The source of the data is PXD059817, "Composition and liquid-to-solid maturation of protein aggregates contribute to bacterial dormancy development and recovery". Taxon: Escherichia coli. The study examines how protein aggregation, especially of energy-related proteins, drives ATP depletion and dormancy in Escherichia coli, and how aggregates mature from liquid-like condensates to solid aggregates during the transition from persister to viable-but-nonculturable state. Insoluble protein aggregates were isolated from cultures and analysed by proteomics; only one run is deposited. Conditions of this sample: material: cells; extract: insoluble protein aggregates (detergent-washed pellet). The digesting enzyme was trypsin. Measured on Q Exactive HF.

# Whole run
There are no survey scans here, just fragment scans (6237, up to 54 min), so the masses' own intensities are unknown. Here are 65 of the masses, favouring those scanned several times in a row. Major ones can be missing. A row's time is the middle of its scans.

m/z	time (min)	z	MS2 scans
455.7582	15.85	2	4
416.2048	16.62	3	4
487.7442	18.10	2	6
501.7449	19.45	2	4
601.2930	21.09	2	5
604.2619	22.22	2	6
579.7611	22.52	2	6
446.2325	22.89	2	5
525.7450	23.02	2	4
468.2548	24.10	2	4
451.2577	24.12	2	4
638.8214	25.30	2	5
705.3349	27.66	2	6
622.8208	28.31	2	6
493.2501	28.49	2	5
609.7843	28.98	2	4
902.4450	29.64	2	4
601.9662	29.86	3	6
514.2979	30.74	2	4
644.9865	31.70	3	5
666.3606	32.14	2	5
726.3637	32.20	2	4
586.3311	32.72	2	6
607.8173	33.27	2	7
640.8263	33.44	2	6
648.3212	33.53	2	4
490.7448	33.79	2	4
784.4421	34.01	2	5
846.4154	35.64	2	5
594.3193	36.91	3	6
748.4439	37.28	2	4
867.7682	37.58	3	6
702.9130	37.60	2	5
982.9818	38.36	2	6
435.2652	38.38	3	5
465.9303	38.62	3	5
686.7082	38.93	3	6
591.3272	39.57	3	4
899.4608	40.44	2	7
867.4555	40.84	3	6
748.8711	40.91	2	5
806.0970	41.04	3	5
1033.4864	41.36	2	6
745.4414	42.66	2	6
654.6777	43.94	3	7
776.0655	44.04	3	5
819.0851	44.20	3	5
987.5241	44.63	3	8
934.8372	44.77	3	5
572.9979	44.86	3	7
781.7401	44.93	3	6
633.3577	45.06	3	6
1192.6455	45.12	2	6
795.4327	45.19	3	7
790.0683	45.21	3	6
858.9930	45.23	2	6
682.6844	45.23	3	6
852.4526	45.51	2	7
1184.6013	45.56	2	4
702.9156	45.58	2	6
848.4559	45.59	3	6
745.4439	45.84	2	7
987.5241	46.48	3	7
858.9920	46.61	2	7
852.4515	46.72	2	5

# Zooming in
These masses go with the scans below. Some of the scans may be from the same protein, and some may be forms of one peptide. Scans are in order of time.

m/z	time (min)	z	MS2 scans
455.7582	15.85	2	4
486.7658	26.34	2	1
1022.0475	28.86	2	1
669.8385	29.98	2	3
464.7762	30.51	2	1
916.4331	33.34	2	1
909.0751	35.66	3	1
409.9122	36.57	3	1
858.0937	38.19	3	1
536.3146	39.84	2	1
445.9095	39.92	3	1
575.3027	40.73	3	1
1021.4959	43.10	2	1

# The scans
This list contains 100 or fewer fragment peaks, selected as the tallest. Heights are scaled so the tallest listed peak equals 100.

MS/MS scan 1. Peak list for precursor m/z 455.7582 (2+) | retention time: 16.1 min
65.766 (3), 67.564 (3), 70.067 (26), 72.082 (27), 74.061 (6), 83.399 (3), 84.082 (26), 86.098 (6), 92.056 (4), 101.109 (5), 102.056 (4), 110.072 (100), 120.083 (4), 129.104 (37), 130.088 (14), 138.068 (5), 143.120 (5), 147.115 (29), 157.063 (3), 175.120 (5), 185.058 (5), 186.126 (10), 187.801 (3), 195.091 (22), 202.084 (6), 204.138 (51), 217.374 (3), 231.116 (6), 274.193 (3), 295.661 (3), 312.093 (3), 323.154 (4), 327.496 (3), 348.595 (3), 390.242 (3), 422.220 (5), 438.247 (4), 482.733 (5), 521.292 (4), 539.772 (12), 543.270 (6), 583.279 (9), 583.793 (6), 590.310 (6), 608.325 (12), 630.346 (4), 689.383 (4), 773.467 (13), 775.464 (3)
Candidate sequences:
- HGQVVSVGK | very strong
From: Phosphopentomutase (deoB, P0A6K8)
Peak identities: 72.082 (Imm-V), 84.082 (Imm-K-NH3), 101.109 (Imm-K), 110.072 (Imm-H), 129.104 (y1-H2O), 130.088 (y1-NH3), 147.115 (y1), 186.126 (y2-H2O), 195.091 (b2), 204.138 (y2), 295.661 (b6-H2O 2+), 323.154 (b3), 390.242 (y4), 422.220 (b4), 521.292 (b5), 590.310 (b6-H2O), 608.325 (b6), 689.383 (b7-H2O), 773.467 (y8)

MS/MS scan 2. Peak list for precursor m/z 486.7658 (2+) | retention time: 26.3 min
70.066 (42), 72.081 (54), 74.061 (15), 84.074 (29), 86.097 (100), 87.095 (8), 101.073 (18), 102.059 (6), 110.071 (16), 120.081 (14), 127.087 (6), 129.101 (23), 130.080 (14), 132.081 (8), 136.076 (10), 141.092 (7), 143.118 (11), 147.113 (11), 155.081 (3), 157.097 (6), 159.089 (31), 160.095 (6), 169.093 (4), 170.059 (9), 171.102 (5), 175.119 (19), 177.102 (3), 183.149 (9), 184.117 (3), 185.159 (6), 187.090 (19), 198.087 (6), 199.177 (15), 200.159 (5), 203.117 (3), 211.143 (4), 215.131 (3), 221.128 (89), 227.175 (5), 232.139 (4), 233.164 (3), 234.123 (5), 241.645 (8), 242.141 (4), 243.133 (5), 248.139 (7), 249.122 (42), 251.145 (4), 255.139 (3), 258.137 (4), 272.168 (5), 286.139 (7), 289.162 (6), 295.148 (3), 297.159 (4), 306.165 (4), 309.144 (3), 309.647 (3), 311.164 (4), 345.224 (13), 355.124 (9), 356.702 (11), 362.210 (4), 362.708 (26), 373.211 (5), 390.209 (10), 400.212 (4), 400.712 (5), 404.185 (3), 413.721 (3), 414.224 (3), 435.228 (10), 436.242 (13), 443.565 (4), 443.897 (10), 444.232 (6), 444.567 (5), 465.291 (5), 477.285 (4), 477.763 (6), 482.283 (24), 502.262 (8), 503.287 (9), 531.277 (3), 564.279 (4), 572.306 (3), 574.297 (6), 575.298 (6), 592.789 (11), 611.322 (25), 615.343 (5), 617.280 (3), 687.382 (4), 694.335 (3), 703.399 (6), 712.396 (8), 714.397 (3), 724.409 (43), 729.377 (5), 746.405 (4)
Candidate sequences:
- TFLEHGIR | very strong
From: Adenosine deaminase (add, Q8X661)
Peak identities: 74.061 (a1), 86.097 (Imm-L/I), 110.071 (Imm-H), 120.081 (Imm-F), 175.119 (y1), 221.128 (a2), 241.645 (y4 2+), 243.133 (int(LE)), 249.122 (b2), 297.159 (y5-H2O 2+), 306.165 (y5 2+), 345.224 (y3), 362.210 (b3), 362.708 (y6 2+), 436.242 (y7 2+), 477.763 (precursor-H2O 2+), 482.283 (y4), 611.322 (y5), 724.409 (y6)

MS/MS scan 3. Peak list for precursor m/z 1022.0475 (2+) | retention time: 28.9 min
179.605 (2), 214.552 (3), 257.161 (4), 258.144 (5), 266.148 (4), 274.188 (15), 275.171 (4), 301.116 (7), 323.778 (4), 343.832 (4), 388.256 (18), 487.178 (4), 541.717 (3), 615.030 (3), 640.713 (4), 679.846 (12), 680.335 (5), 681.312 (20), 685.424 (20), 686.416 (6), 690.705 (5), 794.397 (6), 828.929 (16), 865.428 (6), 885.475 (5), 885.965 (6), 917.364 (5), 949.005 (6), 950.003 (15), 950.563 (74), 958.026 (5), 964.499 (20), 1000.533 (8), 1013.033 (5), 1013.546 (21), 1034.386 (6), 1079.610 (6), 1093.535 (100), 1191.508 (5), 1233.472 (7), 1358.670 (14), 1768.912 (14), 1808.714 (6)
Candidate sequences:
- TGNRHDLAVEPPAPTVLQK | very strong
From: Phosphopentomutase (deoB, P0A6K8)
Peak identities: 257.161 (y2-H2O), 258.144 (y2-NH3), 266.148 (int(PPA)), 275.171 (y2), 388.256 (y3), 679.846 (b13 2+), 681.312 (b6), 685.424 (y6), 794.397 (b7), 865.428 (b8), 949.005 (b18 2+), 950.563 (y9), 964.499 (b9), 1013.033 (precursor-H2O 2+), 1013.546 (precursor-NH3 2+), 1079.610 (y10), 1093.535 (b10), 1358.670 (b13), 1768.912 (b17)

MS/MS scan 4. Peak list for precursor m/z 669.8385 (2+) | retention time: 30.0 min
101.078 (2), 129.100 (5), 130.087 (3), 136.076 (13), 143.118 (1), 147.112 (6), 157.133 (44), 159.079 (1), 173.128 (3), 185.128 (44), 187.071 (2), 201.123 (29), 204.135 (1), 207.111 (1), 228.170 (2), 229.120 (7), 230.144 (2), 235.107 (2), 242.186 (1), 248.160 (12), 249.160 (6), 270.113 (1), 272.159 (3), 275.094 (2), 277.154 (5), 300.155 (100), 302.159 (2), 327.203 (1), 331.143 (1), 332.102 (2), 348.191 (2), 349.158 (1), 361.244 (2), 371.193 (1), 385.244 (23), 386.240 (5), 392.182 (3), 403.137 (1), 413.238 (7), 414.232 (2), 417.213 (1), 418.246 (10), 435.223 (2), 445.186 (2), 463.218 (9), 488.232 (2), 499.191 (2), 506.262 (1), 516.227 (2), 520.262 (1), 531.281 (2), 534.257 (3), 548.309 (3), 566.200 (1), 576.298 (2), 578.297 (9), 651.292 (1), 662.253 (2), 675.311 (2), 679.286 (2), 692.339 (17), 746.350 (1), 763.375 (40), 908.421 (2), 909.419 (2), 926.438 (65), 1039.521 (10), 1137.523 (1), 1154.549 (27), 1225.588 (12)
Candidate sequences:
- IADIYANC[Carbamidomethyl]GITK | very strong
From: Phosphopentomutase (deoB, P0A6K8)
Peak identities: 130.087 (y1-NH3), 136.076 (Imm-Y), 147.112 (y1), 157.133 (a2), 185.128 (b2), 187.071 (int(AD)), 201.123 (int(DI-CO)), 207.111 (int(YA-CO)), 229.120 (int(DI)), 235.107 (int(YA)), 248.160 (y2), 249.160 (int(IY-CO)), 272.159 (a3), 277.154 (int(IY)), 300.155 (b3), 331.143 (int(C[Carbamidomethyl]GI)), 332.102 (int(NC[Carbamidomethyl]G)), 348.191 (int(IYA)), 361.244 (y3), 385.244 (a4), 392.182 (int(DIY)), 403.137 (int(ANC[Carbamidomethyl]G)), 413.238 (b4), 445.186 (int(NC[Carbamidomethyl]GI)), 463.218 (int(ADIY)), 520.262 (y9 2+), 548.309 (a5), 576.298 (b5), 578.297 (y5), 675.311 (y6-NH3), 692.339 (y6), 746.350 (y7-NH3), 763.375 (y7), 908.421 (y8-H2O), 909.419 (y8-NH3), 926.438 (y8), 1039.521 (y9), 1137.523 (y10-NH3), 1154.549 (y10), 1225.588 (y11)

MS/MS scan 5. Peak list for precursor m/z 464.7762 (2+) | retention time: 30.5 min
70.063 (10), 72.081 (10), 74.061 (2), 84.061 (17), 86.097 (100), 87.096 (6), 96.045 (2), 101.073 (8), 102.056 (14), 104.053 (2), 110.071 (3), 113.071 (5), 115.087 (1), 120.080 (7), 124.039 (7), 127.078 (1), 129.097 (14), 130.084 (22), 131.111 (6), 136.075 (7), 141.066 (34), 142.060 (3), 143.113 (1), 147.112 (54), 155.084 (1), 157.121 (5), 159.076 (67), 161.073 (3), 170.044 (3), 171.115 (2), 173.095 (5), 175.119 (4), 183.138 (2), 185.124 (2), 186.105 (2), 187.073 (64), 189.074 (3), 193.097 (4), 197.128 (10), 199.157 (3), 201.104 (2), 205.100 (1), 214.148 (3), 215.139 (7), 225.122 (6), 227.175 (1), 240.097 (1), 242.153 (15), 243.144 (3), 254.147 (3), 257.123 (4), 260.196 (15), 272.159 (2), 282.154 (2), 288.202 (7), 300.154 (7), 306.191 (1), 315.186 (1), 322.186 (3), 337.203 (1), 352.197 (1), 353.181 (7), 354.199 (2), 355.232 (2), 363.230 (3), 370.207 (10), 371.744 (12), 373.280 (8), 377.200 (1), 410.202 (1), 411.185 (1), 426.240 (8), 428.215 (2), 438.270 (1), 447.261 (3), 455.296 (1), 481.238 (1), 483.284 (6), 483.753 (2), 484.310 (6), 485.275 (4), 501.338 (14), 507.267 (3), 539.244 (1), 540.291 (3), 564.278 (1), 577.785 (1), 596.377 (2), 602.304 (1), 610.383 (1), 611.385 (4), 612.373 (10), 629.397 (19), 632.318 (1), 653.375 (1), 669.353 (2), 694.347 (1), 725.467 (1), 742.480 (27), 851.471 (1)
Candidate sequences:
- GELQQLIK | very strong
From: Glutaredoxin 4 (grxD, P0AC71)
Peak identities: 86.097 (Imm-L/I), 102.056 (Imm-E), 130.084 (y1-NH3), 147.112 (y1), 159.076 (a2), 187.073 (b2), 227.175 (int(LI)), 257.123 (int(QQ)), 260.196 (y2), 272.159 (a3), 300.154 (b3), 355.232 (int(QLI)), 363.230 (y6-NH3 2+), 370.207 (int(LQQ)), 371.744 (y6 2+), 373.280 (y3), 410.202 (b4-H2O), 411.185 (b4-NH3), 428.215 (b4), 484.310 (y4-NH3), 501.338 (y4), 539.244 (b5-NH3), 612.373 (y5-NH3), 629.397 (y5), 669.353 (b6), 742.480 (y6)

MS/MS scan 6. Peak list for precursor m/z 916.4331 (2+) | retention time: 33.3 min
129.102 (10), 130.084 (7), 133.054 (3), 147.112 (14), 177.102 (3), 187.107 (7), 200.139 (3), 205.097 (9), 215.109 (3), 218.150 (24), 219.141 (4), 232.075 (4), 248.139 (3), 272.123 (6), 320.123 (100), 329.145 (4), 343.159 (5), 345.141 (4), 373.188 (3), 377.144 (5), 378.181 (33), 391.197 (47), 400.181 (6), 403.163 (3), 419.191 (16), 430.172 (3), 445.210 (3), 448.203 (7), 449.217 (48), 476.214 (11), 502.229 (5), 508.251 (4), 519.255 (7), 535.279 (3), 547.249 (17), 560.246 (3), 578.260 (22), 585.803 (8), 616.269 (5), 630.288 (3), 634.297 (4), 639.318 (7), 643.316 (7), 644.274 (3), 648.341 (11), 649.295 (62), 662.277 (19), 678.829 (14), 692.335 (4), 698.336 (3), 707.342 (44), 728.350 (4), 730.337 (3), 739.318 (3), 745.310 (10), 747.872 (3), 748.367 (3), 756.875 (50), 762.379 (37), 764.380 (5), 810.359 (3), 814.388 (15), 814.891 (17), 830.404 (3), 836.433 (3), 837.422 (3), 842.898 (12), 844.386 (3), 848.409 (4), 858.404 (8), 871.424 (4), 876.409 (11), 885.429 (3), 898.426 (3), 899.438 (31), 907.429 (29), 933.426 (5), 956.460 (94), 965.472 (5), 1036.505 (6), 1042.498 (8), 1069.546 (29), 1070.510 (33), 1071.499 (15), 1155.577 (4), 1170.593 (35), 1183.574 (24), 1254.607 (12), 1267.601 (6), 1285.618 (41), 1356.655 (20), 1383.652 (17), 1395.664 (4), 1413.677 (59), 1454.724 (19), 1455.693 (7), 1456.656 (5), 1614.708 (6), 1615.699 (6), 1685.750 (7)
Candidate sequences:
- FGDVGADTLGHIAEAC[Carbamidomethyl]AK | very strong
From: Phosphopentomutase (deoB, P0A6K8)
Peak identities: 129.102 (y1-H2O), 147.112 (y1), 177.102 (a2), 200.139 (y2-H2O), 205.097 (b2), 218.150 (y2), 232.075 (int(AC[Carbamidomethyl])), 272.123 (int(GDV)), 320.123 (b3), 329.145 (int(GDVG)), 343.159 (int(DVGA)), 345.141 (int(GADT)), 378.181 (y3), 391.197 (a4), 419.191 (b4), 449.217 (y4), 476.214 (b5), 519.255 (a6), 535.279 (y10 2+), 547.249 (b6), 560.246 (y5-H2O), 578.260 (y5), 585.803 (y11 2+), 643.316 (y12 2+), 649.295 (y6), 662.277 (b7), 678.829 (y13 2+), 692.335 (b14 2+), 698.336 (y14-H2O 2+), 707.342 (y14 2+), 745.310 (b8-H2O), 747.872 (y15-H2O 2+), 748.367 (y15-NH3 2+), 756.875 (y15 2+), 762.379 (y7), 814.388 (y16 2+), 814.891 (y16 2+ iso1), 842.898 (y17 2+), 848.409 (a9), 858.404 (b9-H2O), 876.409 (b9), 899.438 (y8), 907.429 (precursor-H2O 2+), 933.426 (b10), 956.460 (y9), 1069.546 (y10), 1155.577 (a12), 1170.593 (y11), 1183.574 (b12), 1254.607 (b13), 1267.601 (y12-H2O), 1285.618 (y12), 1356.655 (y13), 1383.652 (b14), 1395.664 (y14-H2O), 1413.677 (y14), 1614.708 (b16), 1615.699 (b16 iso1), 1685.750 (b17)

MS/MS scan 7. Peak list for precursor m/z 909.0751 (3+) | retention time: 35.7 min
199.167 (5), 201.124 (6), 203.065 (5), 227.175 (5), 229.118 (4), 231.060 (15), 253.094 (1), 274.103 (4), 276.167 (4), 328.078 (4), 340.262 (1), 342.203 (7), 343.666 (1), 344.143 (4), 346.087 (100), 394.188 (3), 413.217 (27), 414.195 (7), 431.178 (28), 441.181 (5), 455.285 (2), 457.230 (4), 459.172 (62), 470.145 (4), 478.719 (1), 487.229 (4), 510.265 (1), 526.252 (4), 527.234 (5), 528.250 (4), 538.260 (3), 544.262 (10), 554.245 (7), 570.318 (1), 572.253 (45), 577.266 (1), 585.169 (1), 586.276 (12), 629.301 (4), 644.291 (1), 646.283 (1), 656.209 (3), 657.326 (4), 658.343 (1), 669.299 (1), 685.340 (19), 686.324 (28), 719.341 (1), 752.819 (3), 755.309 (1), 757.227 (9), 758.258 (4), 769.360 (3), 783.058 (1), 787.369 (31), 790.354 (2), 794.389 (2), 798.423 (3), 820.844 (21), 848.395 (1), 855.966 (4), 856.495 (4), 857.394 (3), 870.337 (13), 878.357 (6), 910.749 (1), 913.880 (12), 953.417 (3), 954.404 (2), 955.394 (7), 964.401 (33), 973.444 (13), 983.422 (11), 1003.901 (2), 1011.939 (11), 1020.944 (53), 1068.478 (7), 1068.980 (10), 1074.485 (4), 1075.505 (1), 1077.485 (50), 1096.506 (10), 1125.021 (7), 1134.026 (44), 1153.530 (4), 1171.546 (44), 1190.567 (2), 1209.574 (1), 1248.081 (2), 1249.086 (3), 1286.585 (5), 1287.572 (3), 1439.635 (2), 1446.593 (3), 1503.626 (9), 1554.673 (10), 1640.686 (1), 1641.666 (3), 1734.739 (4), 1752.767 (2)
Candidate sequences:
- DDDILILTADHGC[Carbamidomethyl]DPTWTGTDHTR | very strong
From: Phosphopentomutase (deoB, P0A6K8)
Peak identities: 201.124 (int(DI-CO)), 203.065 (a2), 227.175 (int(IL)), 229.118 (int(DI)), 231.060 (b2), 253.094 (int(DH)), 274.103 (int(GTD)), 276.167 (y2), 328.078 (b3-H2O), 340.262 (int(ILI)), 342.203 (int(DIL)), 343.666 (y6 2+), 344.143 (int(DDI)), 346.087 (b3), 394.188 (y7 2+), 431.178 (a4), 455.285 (int(DILI)), 457.230 (int(DDIL)), 459.172 (b4), 470.145 (int(DHGC[Carbamidomethyl])), 478.719 (y8-NH3 2+), 487.229 (y8 2+), 528.250 (y4), 544.262 (a5), 554.245 (b5-H2O), 572.253 (b5), 577.266 (y10-H2O 2+), 586.276 (y10 2+), 629.301 (y5), 669.299 (y6-NH3), 685.340 (b6), 686.324 (y6), 769.360 (y7-H2O), 787.369 (y7), 798.423 (b7), 820.844 (y14 2+), 878.357 (y15 2+), 913.880 (y16 2+), 955.394 (y17-H2O 2+), 964.401 (y17 2+), 973.444 (y8), 1011.939 (y18-H2O 2+), 1020.944 (y18 2+), 1068.478 (y19-H2O 2+), 1068.980 (y19-NH3 2+), 1074.485 (y9), 1077.485 (y19 2+), 1125.021 (y20-H2O 2+), 1134.026 (y20 2+), 1153.530 (y10-H2O), 1171.546 (y10), 1190.567 (y21 2+), 1248.081 (y22 2+), 1286.585 (y11), 1439.635 (b13), 1446.593 (y12), 1503.626 (y13), 1554.673 (b14), 1640.686 (y14), 1734.739 (b16-H2O), 1752.767 (b16)

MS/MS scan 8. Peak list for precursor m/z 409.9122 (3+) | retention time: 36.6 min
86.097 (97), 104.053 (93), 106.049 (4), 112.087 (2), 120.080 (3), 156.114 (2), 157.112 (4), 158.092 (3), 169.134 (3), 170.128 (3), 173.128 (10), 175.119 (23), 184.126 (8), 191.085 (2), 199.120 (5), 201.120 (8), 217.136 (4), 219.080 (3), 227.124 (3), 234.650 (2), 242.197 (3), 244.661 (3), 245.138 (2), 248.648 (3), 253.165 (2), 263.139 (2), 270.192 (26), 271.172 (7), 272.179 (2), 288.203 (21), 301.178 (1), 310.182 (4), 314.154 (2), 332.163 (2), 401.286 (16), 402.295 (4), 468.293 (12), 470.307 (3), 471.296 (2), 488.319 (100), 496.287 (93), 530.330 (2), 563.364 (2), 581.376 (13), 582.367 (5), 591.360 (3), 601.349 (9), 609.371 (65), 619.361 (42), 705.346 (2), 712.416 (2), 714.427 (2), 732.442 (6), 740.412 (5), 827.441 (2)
Candidate sequences:
- RLPELMSLLR | very strong
From: Phosphopentomutase (deoB, P0A6K8)
Peak identities: 86.097 (Imm-L/I), 104.053 (Imm-M), 112.087 (Imm-R-NH3), 158.092 (y1-NH3), 175.119 (y1), 184.126 (b3 2+), 191.085 (int(MS-CO)), 219.080 (int(MS)), 242.197 (a2), 244.661 (y4 2+), 248.648 (b4 2+), 253.165 (b2-NH3), 270.192 (b2), 271.172 (y2-NH3), 288.203 (y2), 301.178 (y5-H2O 2+), 310.182 (y5 2+), 314.154 (int(LMS-H2O)), 332.163 (int(LMS)), 401.286 (y3), 468.293 (a4), 470.307 (y4-H2O), 471.296 (y4-NH3), 488.319 (y4), 496.287 (b4), 581.376 (a5), 591.360 (b5-H2O), 601.349 (y5-H2O), 609.371 (b5), 619.361 (y5), 712.416 (a6), 714.427 (y6-H2O), 732.442 (y6), 740.412 (b6), 827.441 (b7)

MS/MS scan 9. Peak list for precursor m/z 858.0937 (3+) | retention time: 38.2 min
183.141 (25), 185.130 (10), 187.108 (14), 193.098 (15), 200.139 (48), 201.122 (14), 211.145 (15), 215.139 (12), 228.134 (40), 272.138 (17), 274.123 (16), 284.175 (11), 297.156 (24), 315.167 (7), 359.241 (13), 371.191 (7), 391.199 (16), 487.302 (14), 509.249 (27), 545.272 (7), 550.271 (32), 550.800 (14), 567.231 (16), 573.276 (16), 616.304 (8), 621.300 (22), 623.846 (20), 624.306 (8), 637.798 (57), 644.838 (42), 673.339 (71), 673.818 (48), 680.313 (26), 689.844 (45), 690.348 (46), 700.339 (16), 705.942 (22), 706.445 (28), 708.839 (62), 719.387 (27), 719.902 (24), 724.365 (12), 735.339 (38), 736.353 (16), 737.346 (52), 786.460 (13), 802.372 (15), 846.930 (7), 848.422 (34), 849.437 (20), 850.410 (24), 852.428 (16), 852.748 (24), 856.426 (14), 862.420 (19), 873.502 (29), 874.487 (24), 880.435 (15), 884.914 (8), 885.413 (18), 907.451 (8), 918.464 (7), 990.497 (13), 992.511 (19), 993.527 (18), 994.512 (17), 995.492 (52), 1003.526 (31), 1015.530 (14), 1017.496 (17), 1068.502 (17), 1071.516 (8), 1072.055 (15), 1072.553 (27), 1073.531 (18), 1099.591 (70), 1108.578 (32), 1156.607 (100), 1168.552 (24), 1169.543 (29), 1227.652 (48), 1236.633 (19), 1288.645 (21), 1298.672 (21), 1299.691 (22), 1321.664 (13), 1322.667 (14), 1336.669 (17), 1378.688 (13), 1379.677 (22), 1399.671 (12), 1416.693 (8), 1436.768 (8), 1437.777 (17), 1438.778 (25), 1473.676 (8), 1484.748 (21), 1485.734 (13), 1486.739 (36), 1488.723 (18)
Candidate sequences:
- DAGWHITVHAGEAAGPESIWQAIR | very strong
From: Adenosine deaminase (add, Q8X661)
Peak identities: 297.156 (int(AAGP)), 359.241 (y3), 487.302 (y4), 509.249 (b9 2+), 567.231 (b5), 573.276 (b11 2+), 637.798 (b12 2+), 680.313 (b6), 708.839 (b14 2+), 737.346 (b15 2+), 786.460 (y6), 846.930 (y16 2+), 850.410 (b17 2+), 852.428 (precursor-NH3 3+), 862.420 (b8-H2O), 873.502 (y7), 880.435 (b8), 884.914 (b18-H2O 2+), 994.512 (y19-H2O 2+), 1003.526 (y19 2+), 1017.496 (b9), 1072.055 (y20 2+), 1072.553 (y20 2+ iso1), 1099.591 (y9), 1156.607 (y10), 1227.652 (y11), 1298.672 (y12), 1416.693 (b14), 1473.676 (b15), 1484.748 (y14)

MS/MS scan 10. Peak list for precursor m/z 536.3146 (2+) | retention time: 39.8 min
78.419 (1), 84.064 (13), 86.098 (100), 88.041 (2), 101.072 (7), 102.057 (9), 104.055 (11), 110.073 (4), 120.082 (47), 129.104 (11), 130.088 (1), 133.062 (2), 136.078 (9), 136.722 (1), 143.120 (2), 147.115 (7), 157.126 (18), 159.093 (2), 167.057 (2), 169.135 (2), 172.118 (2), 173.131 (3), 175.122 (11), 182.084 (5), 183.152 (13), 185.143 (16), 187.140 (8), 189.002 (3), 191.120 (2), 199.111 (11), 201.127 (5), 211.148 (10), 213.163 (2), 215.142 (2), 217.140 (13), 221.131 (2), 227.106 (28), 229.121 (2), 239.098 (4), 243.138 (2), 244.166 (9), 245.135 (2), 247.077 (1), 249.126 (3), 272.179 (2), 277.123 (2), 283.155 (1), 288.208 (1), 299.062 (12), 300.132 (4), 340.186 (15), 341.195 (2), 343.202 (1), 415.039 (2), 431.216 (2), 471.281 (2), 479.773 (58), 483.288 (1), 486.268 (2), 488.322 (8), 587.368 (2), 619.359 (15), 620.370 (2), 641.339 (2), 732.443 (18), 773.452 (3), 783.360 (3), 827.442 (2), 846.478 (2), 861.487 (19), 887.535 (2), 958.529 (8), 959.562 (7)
Relative to scan 8, the neutral mass is about 156.10 Da lighter. Shared peaks include scan 8's y1, y2, y4, y5 and y6. Moved by the same mass: that scan's b4 to 340.186 (b3 here).
Candidate sequences:
- LPELMSLLR | very strong
From: Phosphopentomutase (deoB, P0A6K8)
Peak identities: 86.098 (Imm-L/I), 104.055 (Imm-M), 175.122 (y1), 183.152 (a2), 211.148 (b2), 288.208 (y2), 340.186 (b3), 479.773 (y8 2+), 488.322 (y4), 619.359 (y5), 732.443 (y6), 861.487 (y7), 958.529 (y8)

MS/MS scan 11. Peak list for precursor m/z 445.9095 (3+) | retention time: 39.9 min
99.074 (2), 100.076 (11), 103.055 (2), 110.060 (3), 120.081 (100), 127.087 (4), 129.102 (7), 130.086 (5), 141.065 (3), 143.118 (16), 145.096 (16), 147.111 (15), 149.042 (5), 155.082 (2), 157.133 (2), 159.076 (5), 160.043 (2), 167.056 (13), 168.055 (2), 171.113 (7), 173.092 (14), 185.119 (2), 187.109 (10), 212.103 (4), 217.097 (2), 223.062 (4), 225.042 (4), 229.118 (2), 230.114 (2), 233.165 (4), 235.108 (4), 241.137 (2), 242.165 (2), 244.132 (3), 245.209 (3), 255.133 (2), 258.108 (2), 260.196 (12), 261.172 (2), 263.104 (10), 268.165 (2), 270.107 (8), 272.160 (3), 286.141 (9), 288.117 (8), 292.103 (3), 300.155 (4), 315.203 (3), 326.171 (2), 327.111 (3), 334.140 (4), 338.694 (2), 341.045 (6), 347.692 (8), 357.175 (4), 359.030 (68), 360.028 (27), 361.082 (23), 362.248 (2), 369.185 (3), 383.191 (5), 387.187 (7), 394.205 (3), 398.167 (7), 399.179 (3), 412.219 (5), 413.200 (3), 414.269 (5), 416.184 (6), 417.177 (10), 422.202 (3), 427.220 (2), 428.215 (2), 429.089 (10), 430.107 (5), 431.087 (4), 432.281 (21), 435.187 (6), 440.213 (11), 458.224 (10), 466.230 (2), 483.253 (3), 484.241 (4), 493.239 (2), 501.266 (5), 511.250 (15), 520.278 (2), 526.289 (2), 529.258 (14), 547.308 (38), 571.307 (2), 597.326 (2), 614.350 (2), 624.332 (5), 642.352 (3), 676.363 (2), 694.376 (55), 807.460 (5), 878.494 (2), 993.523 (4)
Candidate sequences:
- ATGLDALFDATIK | very strong
From: Phosphopentomutase (deoB, P0A6K8)
Peak identities: 120.081 (Imm-F), 129.102 (y1-H2O), 130.086 (y1-NH3), 141.065 (int(TG-H2O)), 143.118 (int(GL-CO)), 145.096 (a2), 147.111 (y1), 155.082 (b2-H2O), 159.076 (int(TG)), 171.113 (int(GL)), 173.092 (b2), 212.103 (b3-H2O), 229.118 (int(LD)), 230.114 (b3), 235.108 (int(FD-CO)), 260.196 (y2), 263.104 (int(FD)), 270.107 (int(DAT-H2O)), 272.160 (int(TGL)), 286.141 (int(GLD)), 288.117 (int(DAT)), 300.155 (int(LDA)), 334.140 (int(FDA)), 347.692 (y6 2+), 357.175 (int(GLDA)), 387.187 (int(TGLD)), 414.269 (y4-H2O), 432.281 (y4), 435.187 (int(FDAT)), 440.213 (b5-H2O), 458.224 (b5), 501.266 (a6), 511.250 (b6-H2O), 529.258 (b6), 547.308 (y5), 624.332 (b7-H2O), 676.363 (y6-H2O), 694.376 (y6), 807.460 (y7), 878.494 (y8), 993.523 (y9)

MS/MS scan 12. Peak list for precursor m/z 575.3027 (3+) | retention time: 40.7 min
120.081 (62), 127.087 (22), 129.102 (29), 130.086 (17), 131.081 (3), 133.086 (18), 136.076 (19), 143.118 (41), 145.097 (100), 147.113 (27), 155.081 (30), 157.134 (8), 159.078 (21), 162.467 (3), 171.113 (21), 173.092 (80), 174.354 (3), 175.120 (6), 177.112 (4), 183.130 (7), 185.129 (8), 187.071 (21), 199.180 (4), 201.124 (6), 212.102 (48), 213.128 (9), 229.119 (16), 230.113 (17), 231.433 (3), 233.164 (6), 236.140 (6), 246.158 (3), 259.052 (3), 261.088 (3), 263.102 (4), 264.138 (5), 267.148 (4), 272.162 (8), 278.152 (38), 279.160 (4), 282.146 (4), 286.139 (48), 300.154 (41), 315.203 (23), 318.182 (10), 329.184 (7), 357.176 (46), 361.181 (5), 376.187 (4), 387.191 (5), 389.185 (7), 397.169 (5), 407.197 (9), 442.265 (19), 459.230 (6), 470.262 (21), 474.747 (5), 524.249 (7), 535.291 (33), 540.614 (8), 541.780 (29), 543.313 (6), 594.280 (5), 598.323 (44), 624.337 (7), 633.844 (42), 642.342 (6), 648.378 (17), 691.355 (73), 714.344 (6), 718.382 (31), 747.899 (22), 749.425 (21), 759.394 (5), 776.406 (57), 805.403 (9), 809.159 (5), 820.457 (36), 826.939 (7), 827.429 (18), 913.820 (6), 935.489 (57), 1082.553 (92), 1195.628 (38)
Relative to scan 11, the neutral mass is about 388.18 Da heavier. Shared peaks include scan 11's b2, b3 and y1. Moved by the same mass, divided by the ion's charge: scan 11's y2 to 648.378 (y5 here), y4 to 820.457 (y7 here), y5 to 935.489 (y8 here), y6 to 1082.553 (y9 here), y6 2+ to 541.780 (y9 2+ here).
Candidate sequences:
- ATGLDALFDATIKEMK | very strong
From: Phosphopentomutase (deoB, P0A6K8)
Peak identities: 120.081 (Imm-F), 129.102 (y1-H2O), 130.086 (y1-NH3), 143.118 (int(GL-CO)), 145.097 (a2), 147.113 (y1), 155.081 (b2-H2O), 157.134 (int(AL-CO)), 171.113 (int(GL)), 173.092 (b2), 185.129 (int(AL)), 187.071 (int(DA)), 201.124 (int(LD-CO)), 212.102 (b3-H2O), 229.119 (int(LD)), 230.113 (b3), 261.088 (int(EM)), 263.102 (int(FD)), 272.162 (int(TGL)), 278.152 (y2), 286.139 (int(GLD)), 300.154 (int(LDA)), 357.176 (int(GLDA)), 376.187 (int(LFD)), 387.191 (int(TGLD)), 389.185 (y3-H2O), 407.197 (y3), 535.291 (y4), 541.780 (y9 2+), 598.323 (y10 2+), 624.337 (b7-H2O), 633.844 (y11 2+), 642.342 (b7), 648.378 (y5), 691.355 (y12 2+), 747.899 (y13 2+), 749.425 (y6), 776.406 (y14 2+), 820.457 (y7), 826.939 (y15 2+), 935.489 (y8), 1082.553 (y9), 1195.628 (y10)

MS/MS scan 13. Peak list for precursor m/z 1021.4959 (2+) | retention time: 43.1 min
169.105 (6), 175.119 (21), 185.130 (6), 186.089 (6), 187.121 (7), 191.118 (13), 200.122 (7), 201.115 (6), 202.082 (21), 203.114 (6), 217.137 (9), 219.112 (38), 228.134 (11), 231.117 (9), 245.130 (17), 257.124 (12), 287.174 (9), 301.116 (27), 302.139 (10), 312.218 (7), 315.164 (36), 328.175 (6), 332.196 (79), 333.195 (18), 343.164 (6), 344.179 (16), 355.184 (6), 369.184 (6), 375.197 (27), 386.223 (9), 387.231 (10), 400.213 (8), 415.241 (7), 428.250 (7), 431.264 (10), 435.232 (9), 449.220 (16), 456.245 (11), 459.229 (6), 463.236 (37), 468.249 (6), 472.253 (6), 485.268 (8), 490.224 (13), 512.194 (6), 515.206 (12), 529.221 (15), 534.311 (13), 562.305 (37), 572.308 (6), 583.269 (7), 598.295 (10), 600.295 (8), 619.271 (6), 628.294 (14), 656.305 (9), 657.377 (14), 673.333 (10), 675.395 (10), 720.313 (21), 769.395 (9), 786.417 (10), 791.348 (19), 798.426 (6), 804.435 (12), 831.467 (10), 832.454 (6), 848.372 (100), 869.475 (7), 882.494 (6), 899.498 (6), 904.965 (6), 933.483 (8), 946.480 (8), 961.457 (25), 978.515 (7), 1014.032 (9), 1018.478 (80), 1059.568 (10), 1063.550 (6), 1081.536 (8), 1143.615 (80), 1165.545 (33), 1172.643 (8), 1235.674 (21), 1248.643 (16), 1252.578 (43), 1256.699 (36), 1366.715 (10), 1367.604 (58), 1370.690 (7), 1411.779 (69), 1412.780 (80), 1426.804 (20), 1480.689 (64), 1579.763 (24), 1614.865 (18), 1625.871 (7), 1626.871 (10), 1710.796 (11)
Candidate sequences:
- AFIMVLDSFGIGATEDAER | very strong
From: Phosphopentomutase (deoB, P0A6K8)
Peak identities: 175.119 (y1), 191.118 (a2), 217.137 (int(IM-CO)), 219.112 (b2), 228.134 (int(GIG)), 231.117 (int(MV)), 245.130 (int(IM)), 332.196 (b3), 375.197 (y3), 459.229 (int(MVLD)), 463.236 (b4), 490.224 (y4), 534.311 (a5), 562.305 (b5), 619.271 (y5), 657.377 (b6-H2O), 675.395 (b6), 720.313 (y6), 791.348 (y7), 848.372 (y8), 961.457 (y9), 1018.478 (y10), 1081.536 (b10), 1165.545 (y11), 1252.578 (y12), 1367.604 (y13), 1480.689 (y14), 1579.763 (y15), 1710.796 (y16)
Likely co-fragmented peptide: SNLIGMGILPLEFPQGVTR (2+), giving 202.082 (b2), 315.164 (b3), 428.250 (b4), 485.268 (b5), 673.333 (b7), 786.417 (b8), 804.435 (y7), 899.498 (b9), 933.483 (y8), 1143.615 (y10), 1256.699 (y11), 1426.804 (y13), 1614.865 (y15)

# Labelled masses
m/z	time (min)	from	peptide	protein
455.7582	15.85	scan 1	HGQVVSVGK	deoB
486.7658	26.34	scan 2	TFLEHGIR	add
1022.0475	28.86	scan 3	TGNRHDLAVEPPAPTVLQK	deoB
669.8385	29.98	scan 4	IADIYANC[Carbamidomethyl]GITK	deoB
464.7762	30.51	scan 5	GELQQLIK	grxD
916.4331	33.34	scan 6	FGDVGADTLGHIAEAC[Carbamidomethyl]AK	deoB
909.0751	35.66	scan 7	DDDILILTADHGC[Carbamidomethyl]DPTWTGTDHTR	deoB
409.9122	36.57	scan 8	RLPELMSLLR	deoB
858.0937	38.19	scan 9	DAGWHITVHAGEAAGPESIWQAIR	add
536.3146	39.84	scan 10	LPELMSLLR	deoB
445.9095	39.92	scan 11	ATGLDALFDATIK	deoB
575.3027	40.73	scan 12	ATGLDALFDATIKEMK	deoB
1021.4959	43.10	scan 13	AFIMVLDSFGIGATEDAER	deoB

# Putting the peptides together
- Scans 1, 3, 4, 6, 7, 8, 10, 11, 12 and 13: 10 peptides of Phosphopentomutase (deoB, P0A6K8). These scans cover residues 4-40, 227-245, 251-271, 275-290 and 328-361 of its 407 residues.
- Scans 2 and 9: 2 peptides of Adenosine deaminase (add, Q8X661). These scans cover residues 189-212 and 265-272 of its 333 residues.